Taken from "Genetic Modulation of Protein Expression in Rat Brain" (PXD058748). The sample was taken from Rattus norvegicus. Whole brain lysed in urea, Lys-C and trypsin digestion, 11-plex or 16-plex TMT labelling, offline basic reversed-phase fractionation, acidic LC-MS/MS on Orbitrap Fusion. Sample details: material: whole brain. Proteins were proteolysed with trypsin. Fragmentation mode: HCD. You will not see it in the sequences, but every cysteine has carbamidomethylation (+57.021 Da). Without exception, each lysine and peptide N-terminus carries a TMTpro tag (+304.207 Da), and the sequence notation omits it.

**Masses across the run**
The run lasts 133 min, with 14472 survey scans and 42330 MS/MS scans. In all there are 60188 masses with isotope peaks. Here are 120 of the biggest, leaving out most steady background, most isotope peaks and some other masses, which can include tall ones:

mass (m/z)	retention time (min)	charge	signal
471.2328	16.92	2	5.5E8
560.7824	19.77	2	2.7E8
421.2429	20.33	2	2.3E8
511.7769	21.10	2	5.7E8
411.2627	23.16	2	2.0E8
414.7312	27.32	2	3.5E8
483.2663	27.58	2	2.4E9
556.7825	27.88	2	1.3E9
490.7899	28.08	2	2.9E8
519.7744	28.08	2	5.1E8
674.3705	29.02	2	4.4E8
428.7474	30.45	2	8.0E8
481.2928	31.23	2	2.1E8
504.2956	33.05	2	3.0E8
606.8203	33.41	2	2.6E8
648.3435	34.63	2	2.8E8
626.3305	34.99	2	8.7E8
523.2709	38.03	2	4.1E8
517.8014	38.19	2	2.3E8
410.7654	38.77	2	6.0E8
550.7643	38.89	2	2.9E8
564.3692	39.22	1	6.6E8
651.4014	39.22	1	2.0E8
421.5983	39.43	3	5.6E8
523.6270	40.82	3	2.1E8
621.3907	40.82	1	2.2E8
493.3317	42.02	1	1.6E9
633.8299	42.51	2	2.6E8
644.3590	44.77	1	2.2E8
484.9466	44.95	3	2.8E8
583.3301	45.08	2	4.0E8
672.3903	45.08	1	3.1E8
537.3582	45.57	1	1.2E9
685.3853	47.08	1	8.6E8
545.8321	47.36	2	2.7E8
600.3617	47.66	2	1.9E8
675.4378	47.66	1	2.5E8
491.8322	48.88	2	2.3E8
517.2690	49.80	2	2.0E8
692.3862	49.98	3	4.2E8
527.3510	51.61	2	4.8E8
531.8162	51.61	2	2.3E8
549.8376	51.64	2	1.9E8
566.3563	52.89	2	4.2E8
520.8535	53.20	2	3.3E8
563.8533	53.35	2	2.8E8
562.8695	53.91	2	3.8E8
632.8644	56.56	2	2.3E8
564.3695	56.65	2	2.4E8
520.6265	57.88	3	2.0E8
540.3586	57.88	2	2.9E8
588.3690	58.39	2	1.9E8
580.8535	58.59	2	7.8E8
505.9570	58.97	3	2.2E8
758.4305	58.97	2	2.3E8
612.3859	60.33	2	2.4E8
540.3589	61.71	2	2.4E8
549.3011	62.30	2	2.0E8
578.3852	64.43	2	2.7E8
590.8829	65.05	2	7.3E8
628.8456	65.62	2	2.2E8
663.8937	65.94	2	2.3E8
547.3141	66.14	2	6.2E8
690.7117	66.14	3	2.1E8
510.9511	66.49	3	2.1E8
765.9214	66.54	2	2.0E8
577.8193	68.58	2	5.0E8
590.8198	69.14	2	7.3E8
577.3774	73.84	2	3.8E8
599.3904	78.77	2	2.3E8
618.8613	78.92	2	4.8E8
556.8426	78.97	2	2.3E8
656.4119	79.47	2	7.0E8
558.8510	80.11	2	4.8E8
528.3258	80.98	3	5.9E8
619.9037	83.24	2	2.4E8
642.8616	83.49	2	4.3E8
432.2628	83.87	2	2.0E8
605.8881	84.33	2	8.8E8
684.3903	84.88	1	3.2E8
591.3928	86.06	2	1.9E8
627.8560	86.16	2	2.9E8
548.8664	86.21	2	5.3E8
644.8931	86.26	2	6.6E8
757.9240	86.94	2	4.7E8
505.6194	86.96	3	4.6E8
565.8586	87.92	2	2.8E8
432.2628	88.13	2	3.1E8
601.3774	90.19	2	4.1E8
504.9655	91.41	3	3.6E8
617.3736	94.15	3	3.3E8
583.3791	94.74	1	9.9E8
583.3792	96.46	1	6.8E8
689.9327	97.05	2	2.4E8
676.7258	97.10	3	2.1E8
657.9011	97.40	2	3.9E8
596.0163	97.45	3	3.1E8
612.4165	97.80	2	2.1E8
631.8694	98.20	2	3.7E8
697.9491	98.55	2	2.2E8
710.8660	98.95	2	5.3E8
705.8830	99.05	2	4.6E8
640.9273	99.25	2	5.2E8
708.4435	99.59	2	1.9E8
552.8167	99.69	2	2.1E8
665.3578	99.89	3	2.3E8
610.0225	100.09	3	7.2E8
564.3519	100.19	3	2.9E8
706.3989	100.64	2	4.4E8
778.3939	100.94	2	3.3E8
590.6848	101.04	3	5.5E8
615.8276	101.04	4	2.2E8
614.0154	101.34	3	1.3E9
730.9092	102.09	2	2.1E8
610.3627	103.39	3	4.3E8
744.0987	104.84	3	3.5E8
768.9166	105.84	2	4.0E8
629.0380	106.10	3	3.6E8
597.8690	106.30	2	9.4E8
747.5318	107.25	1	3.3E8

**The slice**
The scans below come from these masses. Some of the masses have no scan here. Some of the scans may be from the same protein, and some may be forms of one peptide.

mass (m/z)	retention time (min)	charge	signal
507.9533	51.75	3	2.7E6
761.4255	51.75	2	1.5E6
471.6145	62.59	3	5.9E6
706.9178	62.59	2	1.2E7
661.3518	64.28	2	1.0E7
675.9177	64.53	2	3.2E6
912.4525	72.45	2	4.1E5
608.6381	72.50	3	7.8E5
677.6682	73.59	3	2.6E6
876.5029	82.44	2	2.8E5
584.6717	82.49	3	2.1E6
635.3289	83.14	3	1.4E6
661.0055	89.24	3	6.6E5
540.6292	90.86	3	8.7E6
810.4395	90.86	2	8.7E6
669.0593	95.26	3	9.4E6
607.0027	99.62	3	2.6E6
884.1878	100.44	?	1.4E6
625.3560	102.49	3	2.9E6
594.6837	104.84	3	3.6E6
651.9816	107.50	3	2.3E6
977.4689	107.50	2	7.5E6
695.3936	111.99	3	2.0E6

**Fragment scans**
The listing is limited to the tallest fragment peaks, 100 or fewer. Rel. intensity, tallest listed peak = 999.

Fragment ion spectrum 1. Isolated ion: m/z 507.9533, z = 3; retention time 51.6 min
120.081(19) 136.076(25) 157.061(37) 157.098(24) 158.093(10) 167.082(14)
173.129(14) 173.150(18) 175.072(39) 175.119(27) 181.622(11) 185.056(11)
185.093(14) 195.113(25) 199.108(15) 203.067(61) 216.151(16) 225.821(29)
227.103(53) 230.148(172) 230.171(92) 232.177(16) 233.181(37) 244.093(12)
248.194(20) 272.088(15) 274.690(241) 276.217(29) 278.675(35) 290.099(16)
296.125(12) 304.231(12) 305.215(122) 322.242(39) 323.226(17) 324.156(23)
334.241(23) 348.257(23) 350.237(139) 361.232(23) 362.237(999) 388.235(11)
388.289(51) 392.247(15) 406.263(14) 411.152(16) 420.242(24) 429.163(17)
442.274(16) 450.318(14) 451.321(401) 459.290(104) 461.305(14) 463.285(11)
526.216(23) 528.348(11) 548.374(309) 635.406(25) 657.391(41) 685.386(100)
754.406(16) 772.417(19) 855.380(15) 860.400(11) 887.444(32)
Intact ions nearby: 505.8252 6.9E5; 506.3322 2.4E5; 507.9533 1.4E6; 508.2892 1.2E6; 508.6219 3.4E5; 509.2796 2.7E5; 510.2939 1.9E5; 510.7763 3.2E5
Top candidate: GPPESDSPK, very high, 99%
Protein: Ankyrin 1 (Ank1, A0A8I5ZJ94)
Assigned peaks:
362.237 b_1
451.321 y_1
548.374 y_2
274.690 y_2²⁺
305.215 cleaved tag
459.290 b_2
685.386 b_4
203.067 int(SD)
227.103 int(PE)
657.391 a_4
175.072 int(SD-CO)
887.444 b_6
635.406 y_3
195.113 int(PP)
157.098 int(SP-CO)
324.156 int(PPE)
334.241 a_1
526.216 int(PPESD)
772.417 b_5
429.163 int(PESD)
754.406 b_5-H2O
290.099 int(SDS)
199.108 int(PE-CO)
272.088 int(SDS-H2O)
185.093 int(SP)
167.082 int(SP-H2O)
185.056 int(SD-H2O)
528.348 a_3

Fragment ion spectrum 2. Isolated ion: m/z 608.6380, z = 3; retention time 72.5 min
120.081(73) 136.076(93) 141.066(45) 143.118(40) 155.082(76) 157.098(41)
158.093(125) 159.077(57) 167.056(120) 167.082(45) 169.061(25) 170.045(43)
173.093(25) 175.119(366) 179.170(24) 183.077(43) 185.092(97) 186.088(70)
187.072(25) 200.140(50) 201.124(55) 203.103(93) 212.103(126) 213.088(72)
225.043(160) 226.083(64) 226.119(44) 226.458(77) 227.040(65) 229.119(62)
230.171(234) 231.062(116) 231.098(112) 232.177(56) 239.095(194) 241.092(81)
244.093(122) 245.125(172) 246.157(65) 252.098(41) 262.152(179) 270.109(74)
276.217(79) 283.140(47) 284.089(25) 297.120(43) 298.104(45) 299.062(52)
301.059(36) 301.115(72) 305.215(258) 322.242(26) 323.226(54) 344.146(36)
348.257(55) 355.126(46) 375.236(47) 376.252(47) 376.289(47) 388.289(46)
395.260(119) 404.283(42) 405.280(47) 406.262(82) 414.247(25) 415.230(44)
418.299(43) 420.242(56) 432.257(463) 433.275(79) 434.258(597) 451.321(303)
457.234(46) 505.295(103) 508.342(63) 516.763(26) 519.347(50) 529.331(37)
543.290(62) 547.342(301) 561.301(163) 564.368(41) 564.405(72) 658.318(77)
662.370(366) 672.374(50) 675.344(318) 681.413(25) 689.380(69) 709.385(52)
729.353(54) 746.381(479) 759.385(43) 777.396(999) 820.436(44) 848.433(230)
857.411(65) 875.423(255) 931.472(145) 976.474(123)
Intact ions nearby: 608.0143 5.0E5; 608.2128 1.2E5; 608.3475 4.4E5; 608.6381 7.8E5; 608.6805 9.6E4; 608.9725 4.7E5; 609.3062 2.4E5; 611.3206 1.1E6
Top candidate: ELDDATEANEGLSR, very high, 99%
Protein: Myosin-10 (Myh10, Q9JLT0)
Assigned peaks:
777.396 b_4
434.258 b_1
746.381 y_7
432.257 y_4
662.370 b_3
175.119 y_1
675.344 y_6
547.342 b_2
305.215 cleaved tag
875.423 y_8
848.433 b_5
262.152 y_2
245.125 y_2-NH3
561.301 y_5
931.472 b_6-H2O
158.093 y_1-NH3
976.474 y_9
244.093 int(NE)
231.062 int(DD)
231.098 int(TE)
203.103 int(TE-CO)
406.262 a_1
658.318 y_6-NH3
155.082 int(AT-H2O)
301.115 int(NEG)
213.088 int(TE-H2O)
186.088 int(AN)
857.411 y_8-H2O
226.083 int(NE-H2O)
229.119 int(LD)
543.290 y_5-H2O
159.077 int(DA-CO)
201.124 int(LS)
729.353 y_7-NH3
519.347 a_2
375.236 y_3
820.436 a_5
415.230 y_4-NH3
759.385 b_4-H2O
529.331 b_2-H2O
344.146 int(LDD)
187.072 int(DA)
173.093 int(AT)
414.247 y_4-H2O

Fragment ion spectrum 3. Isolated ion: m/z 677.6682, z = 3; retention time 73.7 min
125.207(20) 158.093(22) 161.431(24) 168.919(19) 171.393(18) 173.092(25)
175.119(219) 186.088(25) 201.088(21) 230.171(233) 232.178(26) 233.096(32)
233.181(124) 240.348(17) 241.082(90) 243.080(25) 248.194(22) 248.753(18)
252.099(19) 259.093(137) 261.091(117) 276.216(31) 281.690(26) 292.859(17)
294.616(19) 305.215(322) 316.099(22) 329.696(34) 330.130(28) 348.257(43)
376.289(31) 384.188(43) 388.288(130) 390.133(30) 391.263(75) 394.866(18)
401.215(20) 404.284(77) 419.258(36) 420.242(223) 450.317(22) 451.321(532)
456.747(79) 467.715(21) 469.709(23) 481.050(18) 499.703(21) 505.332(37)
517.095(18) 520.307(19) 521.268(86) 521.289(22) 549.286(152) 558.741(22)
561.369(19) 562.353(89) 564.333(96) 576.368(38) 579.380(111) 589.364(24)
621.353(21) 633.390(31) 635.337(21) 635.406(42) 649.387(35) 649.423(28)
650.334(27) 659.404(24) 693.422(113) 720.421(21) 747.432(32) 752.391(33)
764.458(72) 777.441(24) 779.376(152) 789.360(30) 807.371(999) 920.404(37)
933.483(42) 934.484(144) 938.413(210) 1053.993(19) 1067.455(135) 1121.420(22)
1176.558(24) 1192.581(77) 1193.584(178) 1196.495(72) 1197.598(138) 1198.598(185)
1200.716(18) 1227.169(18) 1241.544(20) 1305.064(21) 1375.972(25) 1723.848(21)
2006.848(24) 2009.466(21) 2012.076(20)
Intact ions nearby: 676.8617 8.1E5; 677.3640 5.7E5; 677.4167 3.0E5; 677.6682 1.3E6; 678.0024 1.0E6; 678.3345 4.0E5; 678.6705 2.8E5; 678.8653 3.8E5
Top candidate: DEEEMEEAANQK, very high, 99%
Protein: Voltage-dependent N-type calcium channel subunit alpha-1B (Cacna1b, Q02294)
Assigned peaks:
807.371 b_4
451.321 y_1
305.215 cleaved tag
420.242 b_1
938.413 b_5
549.286 b_2
779.376 a_4
259.093 int(EE)
1067.455 b_6
261.091 int(EM)
693.422 y_3
579.380 y_2
241.082 int(EE-H2O)
562.353 y_2-NH3
1196.495 b_7
764.458 y_4
920.404 b_5-H2O
747.432 y_4-NH3
233.096 int(EM-CO)
789.360 b_4-H2O
390.133 int(EEM)
330.130 int(EEA)
650.334 a_3
173.092 int(EA-CO)
243.080 int(EM-H2O)
186.088 int(AN)
521.289 a_2
158.093 int(AN-CO)
201.088 int(EA)
561.369 y_2-H2O

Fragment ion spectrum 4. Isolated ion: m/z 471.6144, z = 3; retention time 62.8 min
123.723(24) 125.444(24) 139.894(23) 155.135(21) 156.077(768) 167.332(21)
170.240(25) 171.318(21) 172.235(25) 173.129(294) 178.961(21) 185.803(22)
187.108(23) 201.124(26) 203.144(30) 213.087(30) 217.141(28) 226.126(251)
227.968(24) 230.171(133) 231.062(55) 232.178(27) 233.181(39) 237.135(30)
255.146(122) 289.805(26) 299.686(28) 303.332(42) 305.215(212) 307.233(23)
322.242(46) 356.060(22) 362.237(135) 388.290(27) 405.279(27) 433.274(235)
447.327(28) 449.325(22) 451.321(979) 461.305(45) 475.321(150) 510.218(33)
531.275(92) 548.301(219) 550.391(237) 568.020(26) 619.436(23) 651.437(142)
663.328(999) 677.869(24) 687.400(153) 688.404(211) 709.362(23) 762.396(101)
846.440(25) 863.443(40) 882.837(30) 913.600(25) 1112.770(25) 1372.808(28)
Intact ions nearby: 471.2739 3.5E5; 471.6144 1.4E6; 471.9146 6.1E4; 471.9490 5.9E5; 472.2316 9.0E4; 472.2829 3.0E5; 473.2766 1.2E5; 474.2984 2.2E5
Top candidate: QDDVTVK, very high, 99%
Protein: Monocarboxylate transporter 2 (Slc16a7, Q63344)
Assigned peaks:
663.328 b_3
451.321 y_1
173.129 int(VT-CO)
550.391 y_2
433.274 b_1
548.301 b_2
305.215 cleaved tag
651.437 y_3
762.396 b_4
531.275 b_2-NH3
231.062 int(DD)
863.443 b_5
405.279 a_1
201.124 int(VT)

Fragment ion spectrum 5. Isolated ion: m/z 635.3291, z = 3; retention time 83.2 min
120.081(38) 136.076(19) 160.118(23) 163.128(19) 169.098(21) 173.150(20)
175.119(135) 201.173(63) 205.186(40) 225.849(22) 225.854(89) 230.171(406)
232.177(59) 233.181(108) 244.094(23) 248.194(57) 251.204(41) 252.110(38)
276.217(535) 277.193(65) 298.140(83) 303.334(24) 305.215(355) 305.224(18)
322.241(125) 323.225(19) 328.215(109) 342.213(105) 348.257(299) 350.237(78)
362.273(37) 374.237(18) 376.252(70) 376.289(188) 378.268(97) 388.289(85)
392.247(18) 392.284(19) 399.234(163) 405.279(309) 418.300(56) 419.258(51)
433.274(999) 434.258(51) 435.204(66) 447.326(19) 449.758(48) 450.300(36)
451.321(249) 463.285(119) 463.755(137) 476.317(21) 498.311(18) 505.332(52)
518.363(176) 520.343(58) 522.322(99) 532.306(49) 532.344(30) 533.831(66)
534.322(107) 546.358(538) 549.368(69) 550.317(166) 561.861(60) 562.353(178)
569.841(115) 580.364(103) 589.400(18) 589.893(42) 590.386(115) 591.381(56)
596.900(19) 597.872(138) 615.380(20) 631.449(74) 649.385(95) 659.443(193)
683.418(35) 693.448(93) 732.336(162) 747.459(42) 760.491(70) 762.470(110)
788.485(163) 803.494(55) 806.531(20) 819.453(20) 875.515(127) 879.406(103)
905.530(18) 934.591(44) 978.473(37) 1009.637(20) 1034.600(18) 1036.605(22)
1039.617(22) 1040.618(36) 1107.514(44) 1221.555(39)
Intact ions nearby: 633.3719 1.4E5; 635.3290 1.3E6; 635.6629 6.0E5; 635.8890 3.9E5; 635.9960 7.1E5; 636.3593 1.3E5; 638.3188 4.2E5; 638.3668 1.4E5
Top candidate: QLHNEVFPAEMER, very high, 99%
Protein: KIAA1549 homolog (Kiaa1549, D3Z9D0)
Assigned peaks:
433.274 b_1
546.358 b_2
305.215 cleaved tag
405.279 a_1
518.363 a_2
399.234 b_4²⁺
732.336 y_6
463.755 b_5²⁺
175.119 y_1
342.213 b_3²⁺
879.406 y_7
298.140 int(PAE)
435.204 y_3
1107.514 y_9
1221.555 y_10
120.081 imm(F)
978.473 y_8
683.418 b_3

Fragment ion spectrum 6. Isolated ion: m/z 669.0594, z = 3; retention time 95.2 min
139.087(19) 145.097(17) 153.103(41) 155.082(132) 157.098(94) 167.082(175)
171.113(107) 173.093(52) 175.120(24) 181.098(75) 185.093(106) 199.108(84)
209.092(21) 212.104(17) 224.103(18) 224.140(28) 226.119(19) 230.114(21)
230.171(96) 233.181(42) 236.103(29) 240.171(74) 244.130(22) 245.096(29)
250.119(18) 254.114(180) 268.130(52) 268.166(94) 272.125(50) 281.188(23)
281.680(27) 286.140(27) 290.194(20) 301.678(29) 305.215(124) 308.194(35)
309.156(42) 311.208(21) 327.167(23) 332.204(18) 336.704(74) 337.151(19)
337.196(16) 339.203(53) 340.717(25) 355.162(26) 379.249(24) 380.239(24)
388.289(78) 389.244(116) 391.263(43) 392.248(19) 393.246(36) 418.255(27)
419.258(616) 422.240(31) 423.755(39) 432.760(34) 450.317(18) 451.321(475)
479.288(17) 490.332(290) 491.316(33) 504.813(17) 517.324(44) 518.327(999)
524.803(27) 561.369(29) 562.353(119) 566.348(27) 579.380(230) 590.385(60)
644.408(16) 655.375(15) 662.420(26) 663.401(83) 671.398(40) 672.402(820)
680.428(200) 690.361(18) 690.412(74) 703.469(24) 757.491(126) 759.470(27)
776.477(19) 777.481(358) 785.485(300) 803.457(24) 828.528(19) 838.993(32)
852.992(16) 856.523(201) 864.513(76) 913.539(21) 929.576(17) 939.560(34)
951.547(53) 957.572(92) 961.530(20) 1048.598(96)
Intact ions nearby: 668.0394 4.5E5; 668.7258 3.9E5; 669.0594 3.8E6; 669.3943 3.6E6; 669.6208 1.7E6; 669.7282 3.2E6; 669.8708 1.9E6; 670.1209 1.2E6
Top candidate: NVPGLATPSSPTQK, very high, 99%
Protein: Protein phosphatase 6, regulatory subunit 2 (Ppp6r2, A0A0G2JV49)
Assigned peaks:
518.327 b_2
672.402 b_4
419.258 b_1
451.321 y_1
777.481 y_4
785.485 b_5
490.332 a_2
579.380 y_2
856.523 b_6
680.428 y_3
254.114 int(PSS-H2O)
167.082 int(PS-H2O)
155.082 int(PG)
757.491 a_5
305.215 cleaved tag
562.353 y_2-NH3
389.244 y_4²⁺
171.113 int(GL)
185.093 int(PS)
1048.598 y_7
157.098 int(PS-CO)
268.166 int(PGL)
957.572 b_7
199.108 int(TP)
663.401 y_3-NH3
864.513 y_5
181.098 int(TP-H2O)
339.203 int(PGLA)
951.547 y_6
173.093 int(AT)
268.130 int(TPS-H2O)
272.125 int(PSS)
391.263 a_1
309.156 int(PTQ-H2O)
423.755 y_5-H2O²⁺
432.760 y_5²⁺
939.560 b_7-H2O
561.369 y_2-H2O
281.680 y_2-NH3²⁺
286.140 int(TPS)
759.470 y_4-H2O
524.803 y_7²⁺
662.420 y_3-H2O
340.717 y_3²⁺
380.239 y_4-H2O²⁺
327.167 int(PTQ)
230.114 int(TQ)
290.194 y_2²⁺
828.528 a_6
332.204 y_3-NH3²⁺
929.576 a_7
212.104 int(TQ-H2O)
145.097 int(AT-CO)
644.408 a_4
655.375 b_4-NH3

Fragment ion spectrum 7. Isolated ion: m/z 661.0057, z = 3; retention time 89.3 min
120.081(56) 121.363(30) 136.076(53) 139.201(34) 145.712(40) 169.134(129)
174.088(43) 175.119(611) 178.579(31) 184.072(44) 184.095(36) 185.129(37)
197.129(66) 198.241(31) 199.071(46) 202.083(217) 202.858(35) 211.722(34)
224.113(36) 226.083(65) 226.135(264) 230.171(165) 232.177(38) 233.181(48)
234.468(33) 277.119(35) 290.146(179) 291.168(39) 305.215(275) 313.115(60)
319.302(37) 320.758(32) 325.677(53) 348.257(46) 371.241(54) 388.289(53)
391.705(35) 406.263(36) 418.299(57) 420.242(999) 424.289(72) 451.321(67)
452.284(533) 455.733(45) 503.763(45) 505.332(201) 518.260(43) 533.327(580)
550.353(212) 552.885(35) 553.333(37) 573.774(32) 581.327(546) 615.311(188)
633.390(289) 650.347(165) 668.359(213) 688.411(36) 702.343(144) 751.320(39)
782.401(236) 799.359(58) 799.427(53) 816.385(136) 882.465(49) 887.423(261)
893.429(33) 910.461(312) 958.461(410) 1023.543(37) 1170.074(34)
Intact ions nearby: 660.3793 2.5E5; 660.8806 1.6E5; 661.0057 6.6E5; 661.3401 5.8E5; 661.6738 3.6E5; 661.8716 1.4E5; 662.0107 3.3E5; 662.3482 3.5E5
Top candidate: FESNQLAANSPVEDR, very high, 99%
Protein: [Pyruvate dehydrogenase [acetyl-transferring]]-phosphatase 2, mitochondrial (Pdp2, O88484)
Assigned peaks:
175.119 y_1
581.327 b_2
452.284 b_1
958.461 y_9
910.461 b_5
305.215 cleaved tag
887.423 y_8
782.401 b_4
202.083 int(SN)
668.359 b_3
615.311 y_5
290.146 y_2
650.347 b_3-H2O
702.343 y_6
816.385 y_7
169.134 int(PV-CO)
424.289 a_1
197.129 int(PV)
799.359 y_7-NH3
120.081 imm(F)
882.465 a_5
184.072 int(SN-H2O)
174.088 int(SN-CO)
518.260 y_4
185.129 int(LA)
553.333 a_2
1023.543 b_6
893.429 b_5-NH3

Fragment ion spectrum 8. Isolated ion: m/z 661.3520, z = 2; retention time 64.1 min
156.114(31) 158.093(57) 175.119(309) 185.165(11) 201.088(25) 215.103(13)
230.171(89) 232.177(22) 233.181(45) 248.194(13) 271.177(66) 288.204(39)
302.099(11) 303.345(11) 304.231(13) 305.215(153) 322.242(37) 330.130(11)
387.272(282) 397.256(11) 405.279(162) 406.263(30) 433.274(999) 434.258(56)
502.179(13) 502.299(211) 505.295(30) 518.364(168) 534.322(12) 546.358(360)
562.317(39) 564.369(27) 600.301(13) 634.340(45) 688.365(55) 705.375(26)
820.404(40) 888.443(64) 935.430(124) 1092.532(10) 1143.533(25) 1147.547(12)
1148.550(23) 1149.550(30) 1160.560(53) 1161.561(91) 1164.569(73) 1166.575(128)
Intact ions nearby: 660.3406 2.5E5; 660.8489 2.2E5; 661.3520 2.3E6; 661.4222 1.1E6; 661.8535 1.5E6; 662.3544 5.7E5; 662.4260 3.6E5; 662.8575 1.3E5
Top candidate: EAEADDVLR, very high, 99%
Protein: Voltage-dependent N-type calcium channel subunit alpha-1B (Cacna1b, Q02294)
Assigned peaks:
175.119 y_1
387.272 y_3
502.299 y_4
305.215 cleaved tag
935.430 b_6
271.177 y_2-NH3
888.443 y_8
158.093 y_1-NH3
434.258 b_1
688.365 y_6
634.340 b_3
820.404 b_5
288.204 y_2
505.295 b_2
406.263 a_1
705.375 b_4
600.301 y_5-NH3
302.099 int(ADD)
330.130 int(DDV)

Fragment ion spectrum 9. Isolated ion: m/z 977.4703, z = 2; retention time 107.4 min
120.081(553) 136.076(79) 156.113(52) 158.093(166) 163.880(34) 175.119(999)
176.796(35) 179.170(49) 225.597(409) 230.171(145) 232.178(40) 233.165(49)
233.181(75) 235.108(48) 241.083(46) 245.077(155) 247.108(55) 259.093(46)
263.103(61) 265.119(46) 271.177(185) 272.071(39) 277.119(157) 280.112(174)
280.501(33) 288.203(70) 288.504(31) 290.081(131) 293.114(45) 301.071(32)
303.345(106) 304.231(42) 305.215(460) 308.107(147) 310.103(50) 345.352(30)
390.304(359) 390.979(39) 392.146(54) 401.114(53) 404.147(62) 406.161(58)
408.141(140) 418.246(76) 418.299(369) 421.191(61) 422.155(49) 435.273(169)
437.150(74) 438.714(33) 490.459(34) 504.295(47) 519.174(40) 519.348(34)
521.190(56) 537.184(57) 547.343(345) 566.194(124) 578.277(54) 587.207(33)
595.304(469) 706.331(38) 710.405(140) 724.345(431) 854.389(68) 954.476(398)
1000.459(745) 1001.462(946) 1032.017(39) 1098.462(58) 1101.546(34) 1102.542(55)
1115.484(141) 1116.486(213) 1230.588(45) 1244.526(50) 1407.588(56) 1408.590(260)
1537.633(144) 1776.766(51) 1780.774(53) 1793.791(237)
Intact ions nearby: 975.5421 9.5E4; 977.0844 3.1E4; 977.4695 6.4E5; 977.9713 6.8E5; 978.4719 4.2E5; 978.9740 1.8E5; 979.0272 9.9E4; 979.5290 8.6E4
Top candidate: IEYEDFEECFLR, very high, 99%
Protein: NADH dehydrogenase [ubiquinone] iron-sulfur protein 5 (rCG_31129, A6IS32)
Assigned peaks:
175.119 y_1
1000.459 y_7
120.081 imm(F)
595.304 y_4
305.215 cleaved tag
724.345 y_5
954.476 b_5
418.299 b_1
390.304 a_1
547.343 b_2
271.177 y_2-NH3
280.112 int(CF-CO)
435.273 y_3
158.093 y_1-NH3
277.119 int(FE)
245.077 int(ED)
308.107 int(CF)
1115.484 y_8
408.141 int(YED)
710.405 b_3
290.081 int(EC)
566.194 int(FEEC)
136.076 imm(Y)
418.246 y_3-NH3
437.150 int(ECF)
288.203 y_2
404.147 int(EYE-H2O)
421.191 int(CFL)
263.103 int(DF)
406.161 int(FEE)
1098.462 y_8-NH3
537.184 int(EYED)
521.190 int(EDFE)
1407.588 y_10
578.277 y_4-NH3
392.146 int(EDF)
1244.526 y_9
422.155 int(EYE)
235.108 int(DF-CO)
259.093 int(EE)
241.083 int(EE-H2O)
265.119 int(EY-CO)
293.114 int(EY)
1230.588 b_7
272.071 int(EC-H2O)
706.331 y_5-H2O
519.348 a_2
1101.546 b_6

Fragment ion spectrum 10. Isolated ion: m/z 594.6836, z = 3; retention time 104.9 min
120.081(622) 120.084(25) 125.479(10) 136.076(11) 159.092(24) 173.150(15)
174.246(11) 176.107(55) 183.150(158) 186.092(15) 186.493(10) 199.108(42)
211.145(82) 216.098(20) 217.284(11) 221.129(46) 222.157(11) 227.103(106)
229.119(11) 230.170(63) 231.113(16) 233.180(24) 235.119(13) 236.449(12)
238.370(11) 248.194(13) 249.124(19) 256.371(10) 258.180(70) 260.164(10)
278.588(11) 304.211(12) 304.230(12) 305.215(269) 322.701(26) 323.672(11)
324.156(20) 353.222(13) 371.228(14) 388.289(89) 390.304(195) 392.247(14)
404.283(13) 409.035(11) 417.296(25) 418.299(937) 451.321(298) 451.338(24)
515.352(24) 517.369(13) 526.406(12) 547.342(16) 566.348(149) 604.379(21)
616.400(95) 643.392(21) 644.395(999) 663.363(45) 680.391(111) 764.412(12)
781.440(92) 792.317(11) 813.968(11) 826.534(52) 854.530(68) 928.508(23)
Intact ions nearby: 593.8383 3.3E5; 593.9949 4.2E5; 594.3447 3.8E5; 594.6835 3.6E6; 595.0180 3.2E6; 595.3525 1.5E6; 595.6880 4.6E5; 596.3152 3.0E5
Top candidate: LPEPLFTNDK, very high, 99%
Protein: Rho GTPase-activating protein 21 (Arhgap21, A0A8I6GDA1)
Assigned peaks:
644.395 b_3
418.299 b_1
120.081 imm(F)
451.321 y_1
305.215 cleaved tag
390.304 a_1
183.150 int(PL-CO)
566.348 y_2
680.391 y_3
227.103 int(PE)
616.400 a_3
781.440 y_4
211.145 int(PL)
854.530 b_5
826.534 a_5
221.129 int(FT-CO)
663.363 y_3-NH3
199.108 int(PE-CO)
515.352 b_2
928.508 y_5
216.098 int(TN)
324.156 int(PEP)
249.124 int(FT)
231.113 int(FT-H2O)
764.412 y_4-NH3

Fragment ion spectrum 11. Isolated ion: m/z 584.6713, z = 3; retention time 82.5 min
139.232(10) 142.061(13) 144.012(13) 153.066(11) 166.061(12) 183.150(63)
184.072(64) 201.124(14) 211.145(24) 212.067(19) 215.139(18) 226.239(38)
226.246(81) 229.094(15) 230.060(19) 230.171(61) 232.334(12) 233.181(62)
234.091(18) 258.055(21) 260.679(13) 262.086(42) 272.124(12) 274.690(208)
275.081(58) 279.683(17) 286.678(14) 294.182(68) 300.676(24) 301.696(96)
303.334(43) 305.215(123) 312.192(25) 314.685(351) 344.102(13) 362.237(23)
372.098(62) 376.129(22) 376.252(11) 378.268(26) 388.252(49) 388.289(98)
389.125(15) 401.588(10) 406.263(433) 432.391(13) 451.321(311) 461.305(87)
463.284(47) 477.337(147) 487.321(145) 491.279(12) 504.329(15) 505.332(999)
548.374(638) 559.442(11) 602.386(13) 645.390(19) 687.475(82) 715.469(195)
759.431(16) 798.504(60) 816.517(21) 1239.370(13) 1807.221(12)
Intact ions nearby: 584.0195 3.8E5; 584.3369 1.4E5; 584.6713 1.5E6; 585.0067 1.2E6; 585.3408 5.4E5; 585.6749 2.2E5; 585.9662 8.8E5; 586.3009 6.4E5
Top candidate: TVPLTCNNPK, very high, 99%
Protein: Alpha-1-inhibitor 3 (A1i3, P14046) (or a close relative)
Assigned peaks:
505.332 b_2
548.374 y_2
406.263 b_1
451.321 y_1
274.690 y_2²⁺
715.469 b_4
477.337 a_2
487.321 b_2-H2O
305.215 cleaved tag
687.475 a_4
294.182 int(PLT-H2O)
183.150 int(PL-CO)
798.504 b_5-H2O
275.081 int(CN)
262.086 int(TC)
378.268 a_1
312.192 int(PLT)
211.145 int(PL)
376.129 int(TCN)
816.517 b_5
645.390 y_3-NH3
234.091 int(TC-CO)
215.139 int(LT)
759.431 y_4-NH3
389.125 int(CNN)
229.094 int(NN)
602.386 b_3

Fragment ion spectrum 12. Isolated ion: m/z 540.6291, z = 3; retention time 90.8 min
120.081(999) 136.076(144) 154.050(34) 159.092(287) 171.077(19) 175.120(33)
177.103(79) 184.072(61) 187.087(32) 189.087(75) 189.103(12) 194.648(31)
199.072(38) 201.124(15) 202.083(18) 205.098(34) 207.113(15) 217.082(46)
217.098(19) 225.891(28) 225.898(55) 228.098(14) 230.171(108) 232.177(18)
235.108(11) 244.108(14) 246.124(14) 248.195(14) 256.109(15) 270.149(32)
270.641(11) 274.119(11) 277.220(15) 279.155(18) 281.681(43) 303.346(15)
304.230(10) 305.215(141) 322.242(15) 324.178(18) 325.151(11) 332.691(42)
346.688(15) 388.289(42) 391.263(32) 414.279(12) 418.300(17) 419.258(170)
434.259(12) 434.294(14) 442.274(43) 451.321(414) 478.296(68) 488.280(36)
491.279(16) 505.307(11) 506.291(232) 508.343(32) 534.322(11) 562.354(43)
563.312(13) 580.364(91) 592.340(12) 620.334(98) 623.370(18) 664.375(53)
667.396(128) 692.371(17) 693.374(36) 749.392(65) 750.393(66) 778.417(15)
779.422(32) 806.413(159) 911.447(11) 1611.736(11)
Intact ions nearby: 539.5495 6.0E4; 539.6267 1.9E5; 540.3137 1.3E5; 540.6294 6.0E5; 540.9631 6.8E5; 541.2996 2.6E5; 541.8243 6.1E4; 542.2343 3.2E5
Top candidate: NSWGGFSEK, very high, 99%
Protein: Atlastin-1 (Atl1, Q6PST4)
Assigned peaks:
120.081 imm(F)
451.321 y_1
159.092 imm(W)
506.291 b_2
419.258 b_1
806.413 b_5
305.215 cleaved tag
667.396 y_3
580.364 y_2
177.103 int(GF-CO)
189.087 int(SE-CO)
478.296 a_2
749.392 b_4
664.375 a_3
217.082 int(SE)
281.681 y_2-H2O²⁺
562.354 y_2-H2O
199.072 int(SE-H2O)
488.280 b_2-H2O
205.098 int(GF)
391.263 a_1
217.098 int(FS-H2O)
692.371 b_3
207.113 int(FS-CO)
778.417 a_5
256.109 int(SW-H2O)
246.124 int(SW-CO)
434.294 y_1-NH3
244.108 int(WG)
274.119 int(SW)
235.108 int(FS)

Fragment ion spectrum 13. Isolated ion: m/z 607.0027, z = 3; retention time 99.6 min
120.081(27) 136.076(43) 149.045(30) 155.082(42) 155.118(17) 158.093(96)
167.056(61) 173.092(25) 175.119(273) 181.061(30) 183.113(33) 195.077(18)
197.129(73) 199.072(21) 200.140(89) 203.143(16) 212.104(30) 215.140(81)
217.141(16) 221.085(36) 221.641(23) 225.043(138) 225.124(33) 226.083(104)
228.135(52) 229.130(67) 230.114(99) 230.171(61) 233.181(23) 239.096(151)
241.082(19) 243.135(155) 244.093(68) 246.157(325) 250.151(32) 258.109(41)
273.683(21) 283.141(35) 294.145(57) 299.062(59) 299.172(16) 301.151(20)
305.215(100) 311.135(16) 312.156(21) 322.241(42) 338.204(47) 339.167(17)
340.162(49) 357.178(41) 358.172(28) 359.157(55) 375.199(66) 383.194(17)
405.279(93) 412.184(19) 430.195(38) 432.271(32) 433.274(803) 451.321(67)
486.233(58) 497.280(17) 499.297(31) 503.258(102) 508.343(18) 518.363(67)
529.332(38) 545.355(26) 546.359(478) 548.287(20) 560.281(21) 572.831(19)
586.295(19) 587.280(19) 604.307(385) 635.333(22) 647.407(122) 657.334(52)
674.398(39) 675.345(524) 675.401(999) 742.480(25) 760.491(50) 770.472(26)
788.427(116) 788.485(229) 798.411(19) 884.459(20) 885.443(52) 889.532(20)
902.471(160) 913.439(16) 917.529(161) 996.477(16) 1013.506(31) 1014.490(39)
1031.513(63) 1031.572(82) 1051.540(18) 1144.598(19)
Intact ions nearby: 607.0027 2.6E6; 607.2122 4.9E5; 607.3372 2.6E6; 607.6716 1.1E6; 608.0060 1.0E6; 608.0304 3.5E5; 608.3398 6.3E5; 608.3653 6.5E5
Top candidate: QLELENLATQEAR, very high, 99%
Protein: Tyrosine-protein phosphatase non-receptor type 1 (Ptpn1, P20417)
Assigned peaks:
675.401 b_3
433.274 b_1
675.345 y_6
546.359 b_2
604.307 y_5
246.157 y_2
175.119 y_1
788.485 b_4
917.529 b_5
902.471 y_8
243.135 int(LE)
647.407 a_3
788.427 y_7
226.083 int(EN-H2O)
503.258 y_4
305.215 cleaved tag
230.114 int(TQ)
158.093 y_1-NH3
405.279 a_1
200.140 int(NL-CO)
1031.572 b_6
215.140 int(LE-CO)
244.093 int(EN)
229.130 y_2-NH3
518.363 a_2
375.199 y_3
1031.513 y_9
486.233 y_4-NH3
294.145 y_5-NH3²⁺
359.157 int(TQE)
885.443 y_8-NH3
228.135 int(NL)
657.334 y_6-H2O
760.491 a_4
155.082 int(AT-H2O)
357.178 int(LEN)
258.109 int(QE)
1014.490 y_9-NH3
529.332 b_2-NH3
430.195 int(ATQE)
283.141 int(ATQ-H2O)
225.124 int(LE-H2O)
1013.506 y_9-H2O
212.104 int(TQ-H2O)
358.172 y_3-NH3
770.472 b_4-H2O
173.092 int(AT)
884.459 y_8-H2O
301.151 int(ATQ)
889.532 a_5
1144.598 y_10
587.280 y_5-NH3
586.295 y_5-H2O
339.167 int(LEN-H2O)
299.172 int(NLA)

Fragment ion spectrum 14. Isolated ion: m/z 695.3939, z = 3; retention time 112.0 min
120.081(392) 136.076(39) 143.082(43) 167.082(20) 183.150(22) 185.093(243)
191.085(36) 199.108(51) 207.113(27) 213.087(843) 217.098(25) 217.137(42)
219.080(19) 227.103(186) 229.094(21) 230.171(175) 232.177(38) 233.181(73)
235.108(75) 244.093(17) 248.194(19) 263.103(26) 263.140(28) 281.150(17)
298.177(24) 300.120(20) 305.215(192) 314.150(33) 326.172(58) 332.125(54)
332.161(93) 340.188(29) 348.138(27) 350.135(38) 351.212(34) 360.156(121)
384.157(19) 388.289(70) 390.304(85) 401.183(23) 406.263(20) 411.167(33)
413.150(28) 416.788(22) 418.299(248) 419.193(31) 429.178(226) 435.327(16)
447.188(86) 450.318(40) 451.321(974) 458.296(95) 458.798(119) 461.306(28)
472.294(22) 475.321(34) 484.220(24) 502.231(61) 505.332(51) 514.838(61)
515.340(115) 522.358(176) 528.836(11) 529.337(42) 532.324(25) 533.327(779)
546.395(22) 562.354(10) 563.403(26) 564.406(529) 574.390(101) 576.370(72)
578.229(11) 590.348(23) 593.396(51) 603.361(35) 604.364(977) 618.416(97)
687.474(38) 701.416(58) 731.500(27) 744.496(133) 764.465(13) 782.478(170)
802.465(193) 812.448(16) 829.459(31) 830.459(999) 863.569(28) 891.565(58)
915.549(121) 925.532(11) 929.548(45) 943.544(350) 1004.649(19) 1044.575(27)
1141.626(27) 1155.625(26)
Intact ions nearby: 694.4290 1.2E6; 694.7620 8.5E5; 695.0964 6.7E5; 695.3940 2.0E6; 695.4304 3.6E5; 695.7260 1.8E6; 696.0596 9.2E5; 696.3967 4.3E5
Top candidate: LDAPELPDFSMLK, very high, 99%
Protein: Vacuolar protein sorting-associated protein 33B (Vps33b, Q63616)
Assigned peaks:
830.459 b_5
604.364 b_3
451.321 y_1
213.087 int(PD)
533.327 b_2
564.406 y_2
120.081 imm(F)
943.544 b_6
418.299 b_1
185.093 int(PD-CO)
802.465 a_5
305.215 cleaved tag
227.103 int(PE)
782.478 y_4
360.156 int(PDF)
915.549 a_6
447.188 int(PDFS)
390.304 a_1
235.108 int(FS)
576.370 a_3
701.416 b_4
326.172 int(LPD)
332.125 int(DFS-H2O)
199.108 int(PE-CO)
505.332 a_2
929.548 y_5
350.135 int(DFS)
191.085 int(SM-CO)
340.188 int(PEL)
1044.575 y_6
207.113 int(FS-CO)
1141.626 y_7
1155.625 b_8
263.103 int(DF)
217.098 int(FS-H2O)
546.395 y_2-H2O
219.080 int(SM)
812.448 b_5-H2O
764.465 y_4-H2O
925.532 b_6-H2O
578.229 int(PDFSM)
Looks chimeric with: LGVLGFLSTGDQAAK (3+), giving b_2 475.321, y_2 522.358, b_3 574.390, y_3 593.396, b_4 687.474, b_5 744.496, b_6 891.565, b_7 1004.649

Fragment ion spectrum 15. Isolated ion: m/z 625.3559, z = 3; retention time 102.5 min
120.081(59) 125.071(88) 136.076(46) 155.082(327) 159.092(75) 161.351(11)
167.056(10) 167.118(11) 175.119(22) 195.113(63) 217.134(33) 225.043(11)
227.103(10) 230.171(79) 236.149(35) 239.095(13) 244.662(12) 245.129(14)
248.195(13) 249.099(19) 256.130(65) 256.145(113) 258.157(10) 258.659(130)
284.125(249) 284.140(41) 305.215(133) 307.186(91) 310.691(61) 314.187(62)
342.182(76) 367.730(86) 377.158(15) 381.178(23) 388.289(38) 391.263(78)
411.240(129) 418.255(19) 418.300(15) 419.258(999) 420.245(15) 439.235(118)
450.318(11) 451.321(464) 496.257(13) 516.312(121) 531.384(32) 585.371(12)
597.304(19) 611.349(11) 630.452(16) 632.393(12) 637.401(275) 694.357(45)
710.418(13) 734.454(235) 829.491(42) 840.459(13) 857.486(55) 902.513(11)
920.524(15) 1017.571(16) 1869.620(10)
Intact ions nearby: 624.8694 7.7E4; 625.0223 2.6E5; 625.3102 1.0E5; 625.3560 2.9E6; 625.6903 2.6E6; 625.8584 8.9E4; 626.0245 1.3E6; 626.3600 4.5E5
Top candidate: NPPPFPGEPWK, very high, 99%
Protein: Heat shock protein beta-8 (Hspb8, Q9EPX0)
Assigned peaks:
419.258 b_1
451.321 y_1
155.082 int(PG)
637.401 y_2
284.125 int(PGE)
734.454 y_3
305.215 cleaved tag
516.312 b_2
439.235 int(PPPF)
256.145 int(PW-CO)
367.730 y_3²⁺
391.263 a_1
342.182 int(PPF)
159.092 imm(W)
195.113 int(PP)
310.691 y_2-NH3²⁺
120.081 imm(F)
857.486 b_5
829.491 a_5
284.140 int(PW)
217.134 int(PF-CO)
381.178 int(PGEP)
1017.571 y_6
920.524 y_5
245.129 int(PF)
496.257 int(PPFPG)
840.459 b_5-NH3
710.418 b_4
585.371 a_3
167.118 int(PP-CO)
902.513 y_5-H2O
227.103 int(EP)

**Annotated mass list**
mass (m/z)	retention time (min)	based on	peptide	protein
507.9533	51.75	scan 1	GPPESDSPK	Ank1
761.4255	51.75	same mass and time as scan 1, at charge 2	GPPESDSPK	Ank1
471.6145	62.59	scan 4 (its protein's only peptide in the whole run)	QDDVTVK	Slc16a7 (rests on one peptide)
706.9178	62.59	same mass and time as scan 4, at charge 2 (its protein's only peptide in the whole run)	QDDVTVK	Slc16a7 (rests on one peptide)
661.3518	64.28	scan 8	EAEADDVLR	Cacna1b
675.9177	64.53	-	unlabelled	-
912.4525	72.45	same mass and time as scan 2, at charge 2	ELDDATEANEGLSR	Myh10
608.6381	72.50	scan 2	ELDDATEANEGLSR	Myh10
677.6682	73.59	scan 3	DEEEMEEAANQK	Cacna1b
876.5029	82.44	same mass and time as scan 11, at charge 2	TVPLTCNNPK	A1i3 (or a close relative)
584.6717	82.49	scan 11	TVPLTCNNPK	A1i3 (or a close relative)
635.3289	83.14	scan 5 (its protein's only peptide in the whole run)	QLHNEVFPAEMER	KIAA1549 homolog (D3Z9D0) (rests on one peptide)
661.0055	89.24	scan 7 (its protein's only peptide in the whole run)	FESNQLAANSPVEDR	Pdp2 (rests on one peptide)
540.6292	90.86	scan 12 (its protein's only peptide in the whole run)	NSWGGFSEK	Atl1 (rests on one peptide)
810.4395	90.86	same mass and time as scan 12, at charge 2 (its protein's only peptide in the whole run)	NSWGGFSEK	Atl1 (rests on one peptide)
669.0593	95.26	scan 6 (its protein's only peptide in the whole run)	NVPGLATPSSPTQK	Ppp6r2 (rests on one peptide)
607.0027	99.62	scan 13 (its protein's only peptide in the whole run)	QLELENLATQEAR	Ptpn1 (rests on one peptide)
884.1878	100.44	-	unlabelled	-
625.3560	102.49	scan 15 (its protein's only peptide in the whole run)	NPPPFPGEPWK	Hspb8 (rests on one peptide)
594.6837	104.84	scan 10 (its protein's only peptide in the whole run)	LPEPLFTNDK	Arhgap21 (rests on one peptide)
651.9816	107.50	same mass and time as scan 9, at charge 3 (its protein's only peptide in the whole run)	IEYEDFEECFLR	NADH dehydrogenase [ubiquinone] iron-sulfur protein 5 (A6IS32) (rests on one peptide)
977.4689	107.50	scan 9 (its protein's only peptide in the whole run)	IEYEDFEECFLR	NADH dehydrogenase [ubiquinone] iron-sulfur protein 5 (A6IS32) (rests on one peptide)
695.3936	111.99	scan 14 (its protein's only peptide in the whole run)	LDAPELPDFSMLK	Vps33b (rests on one peptide)

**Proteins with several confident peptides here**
- Scans 3 and 8: 2 peptides of Voltage-dependent N-type calcium channel subunit alpha-1B (Cacna1b, Q02294). These scans cover residues 722-733 and 1108-1116 of its 2336 residues.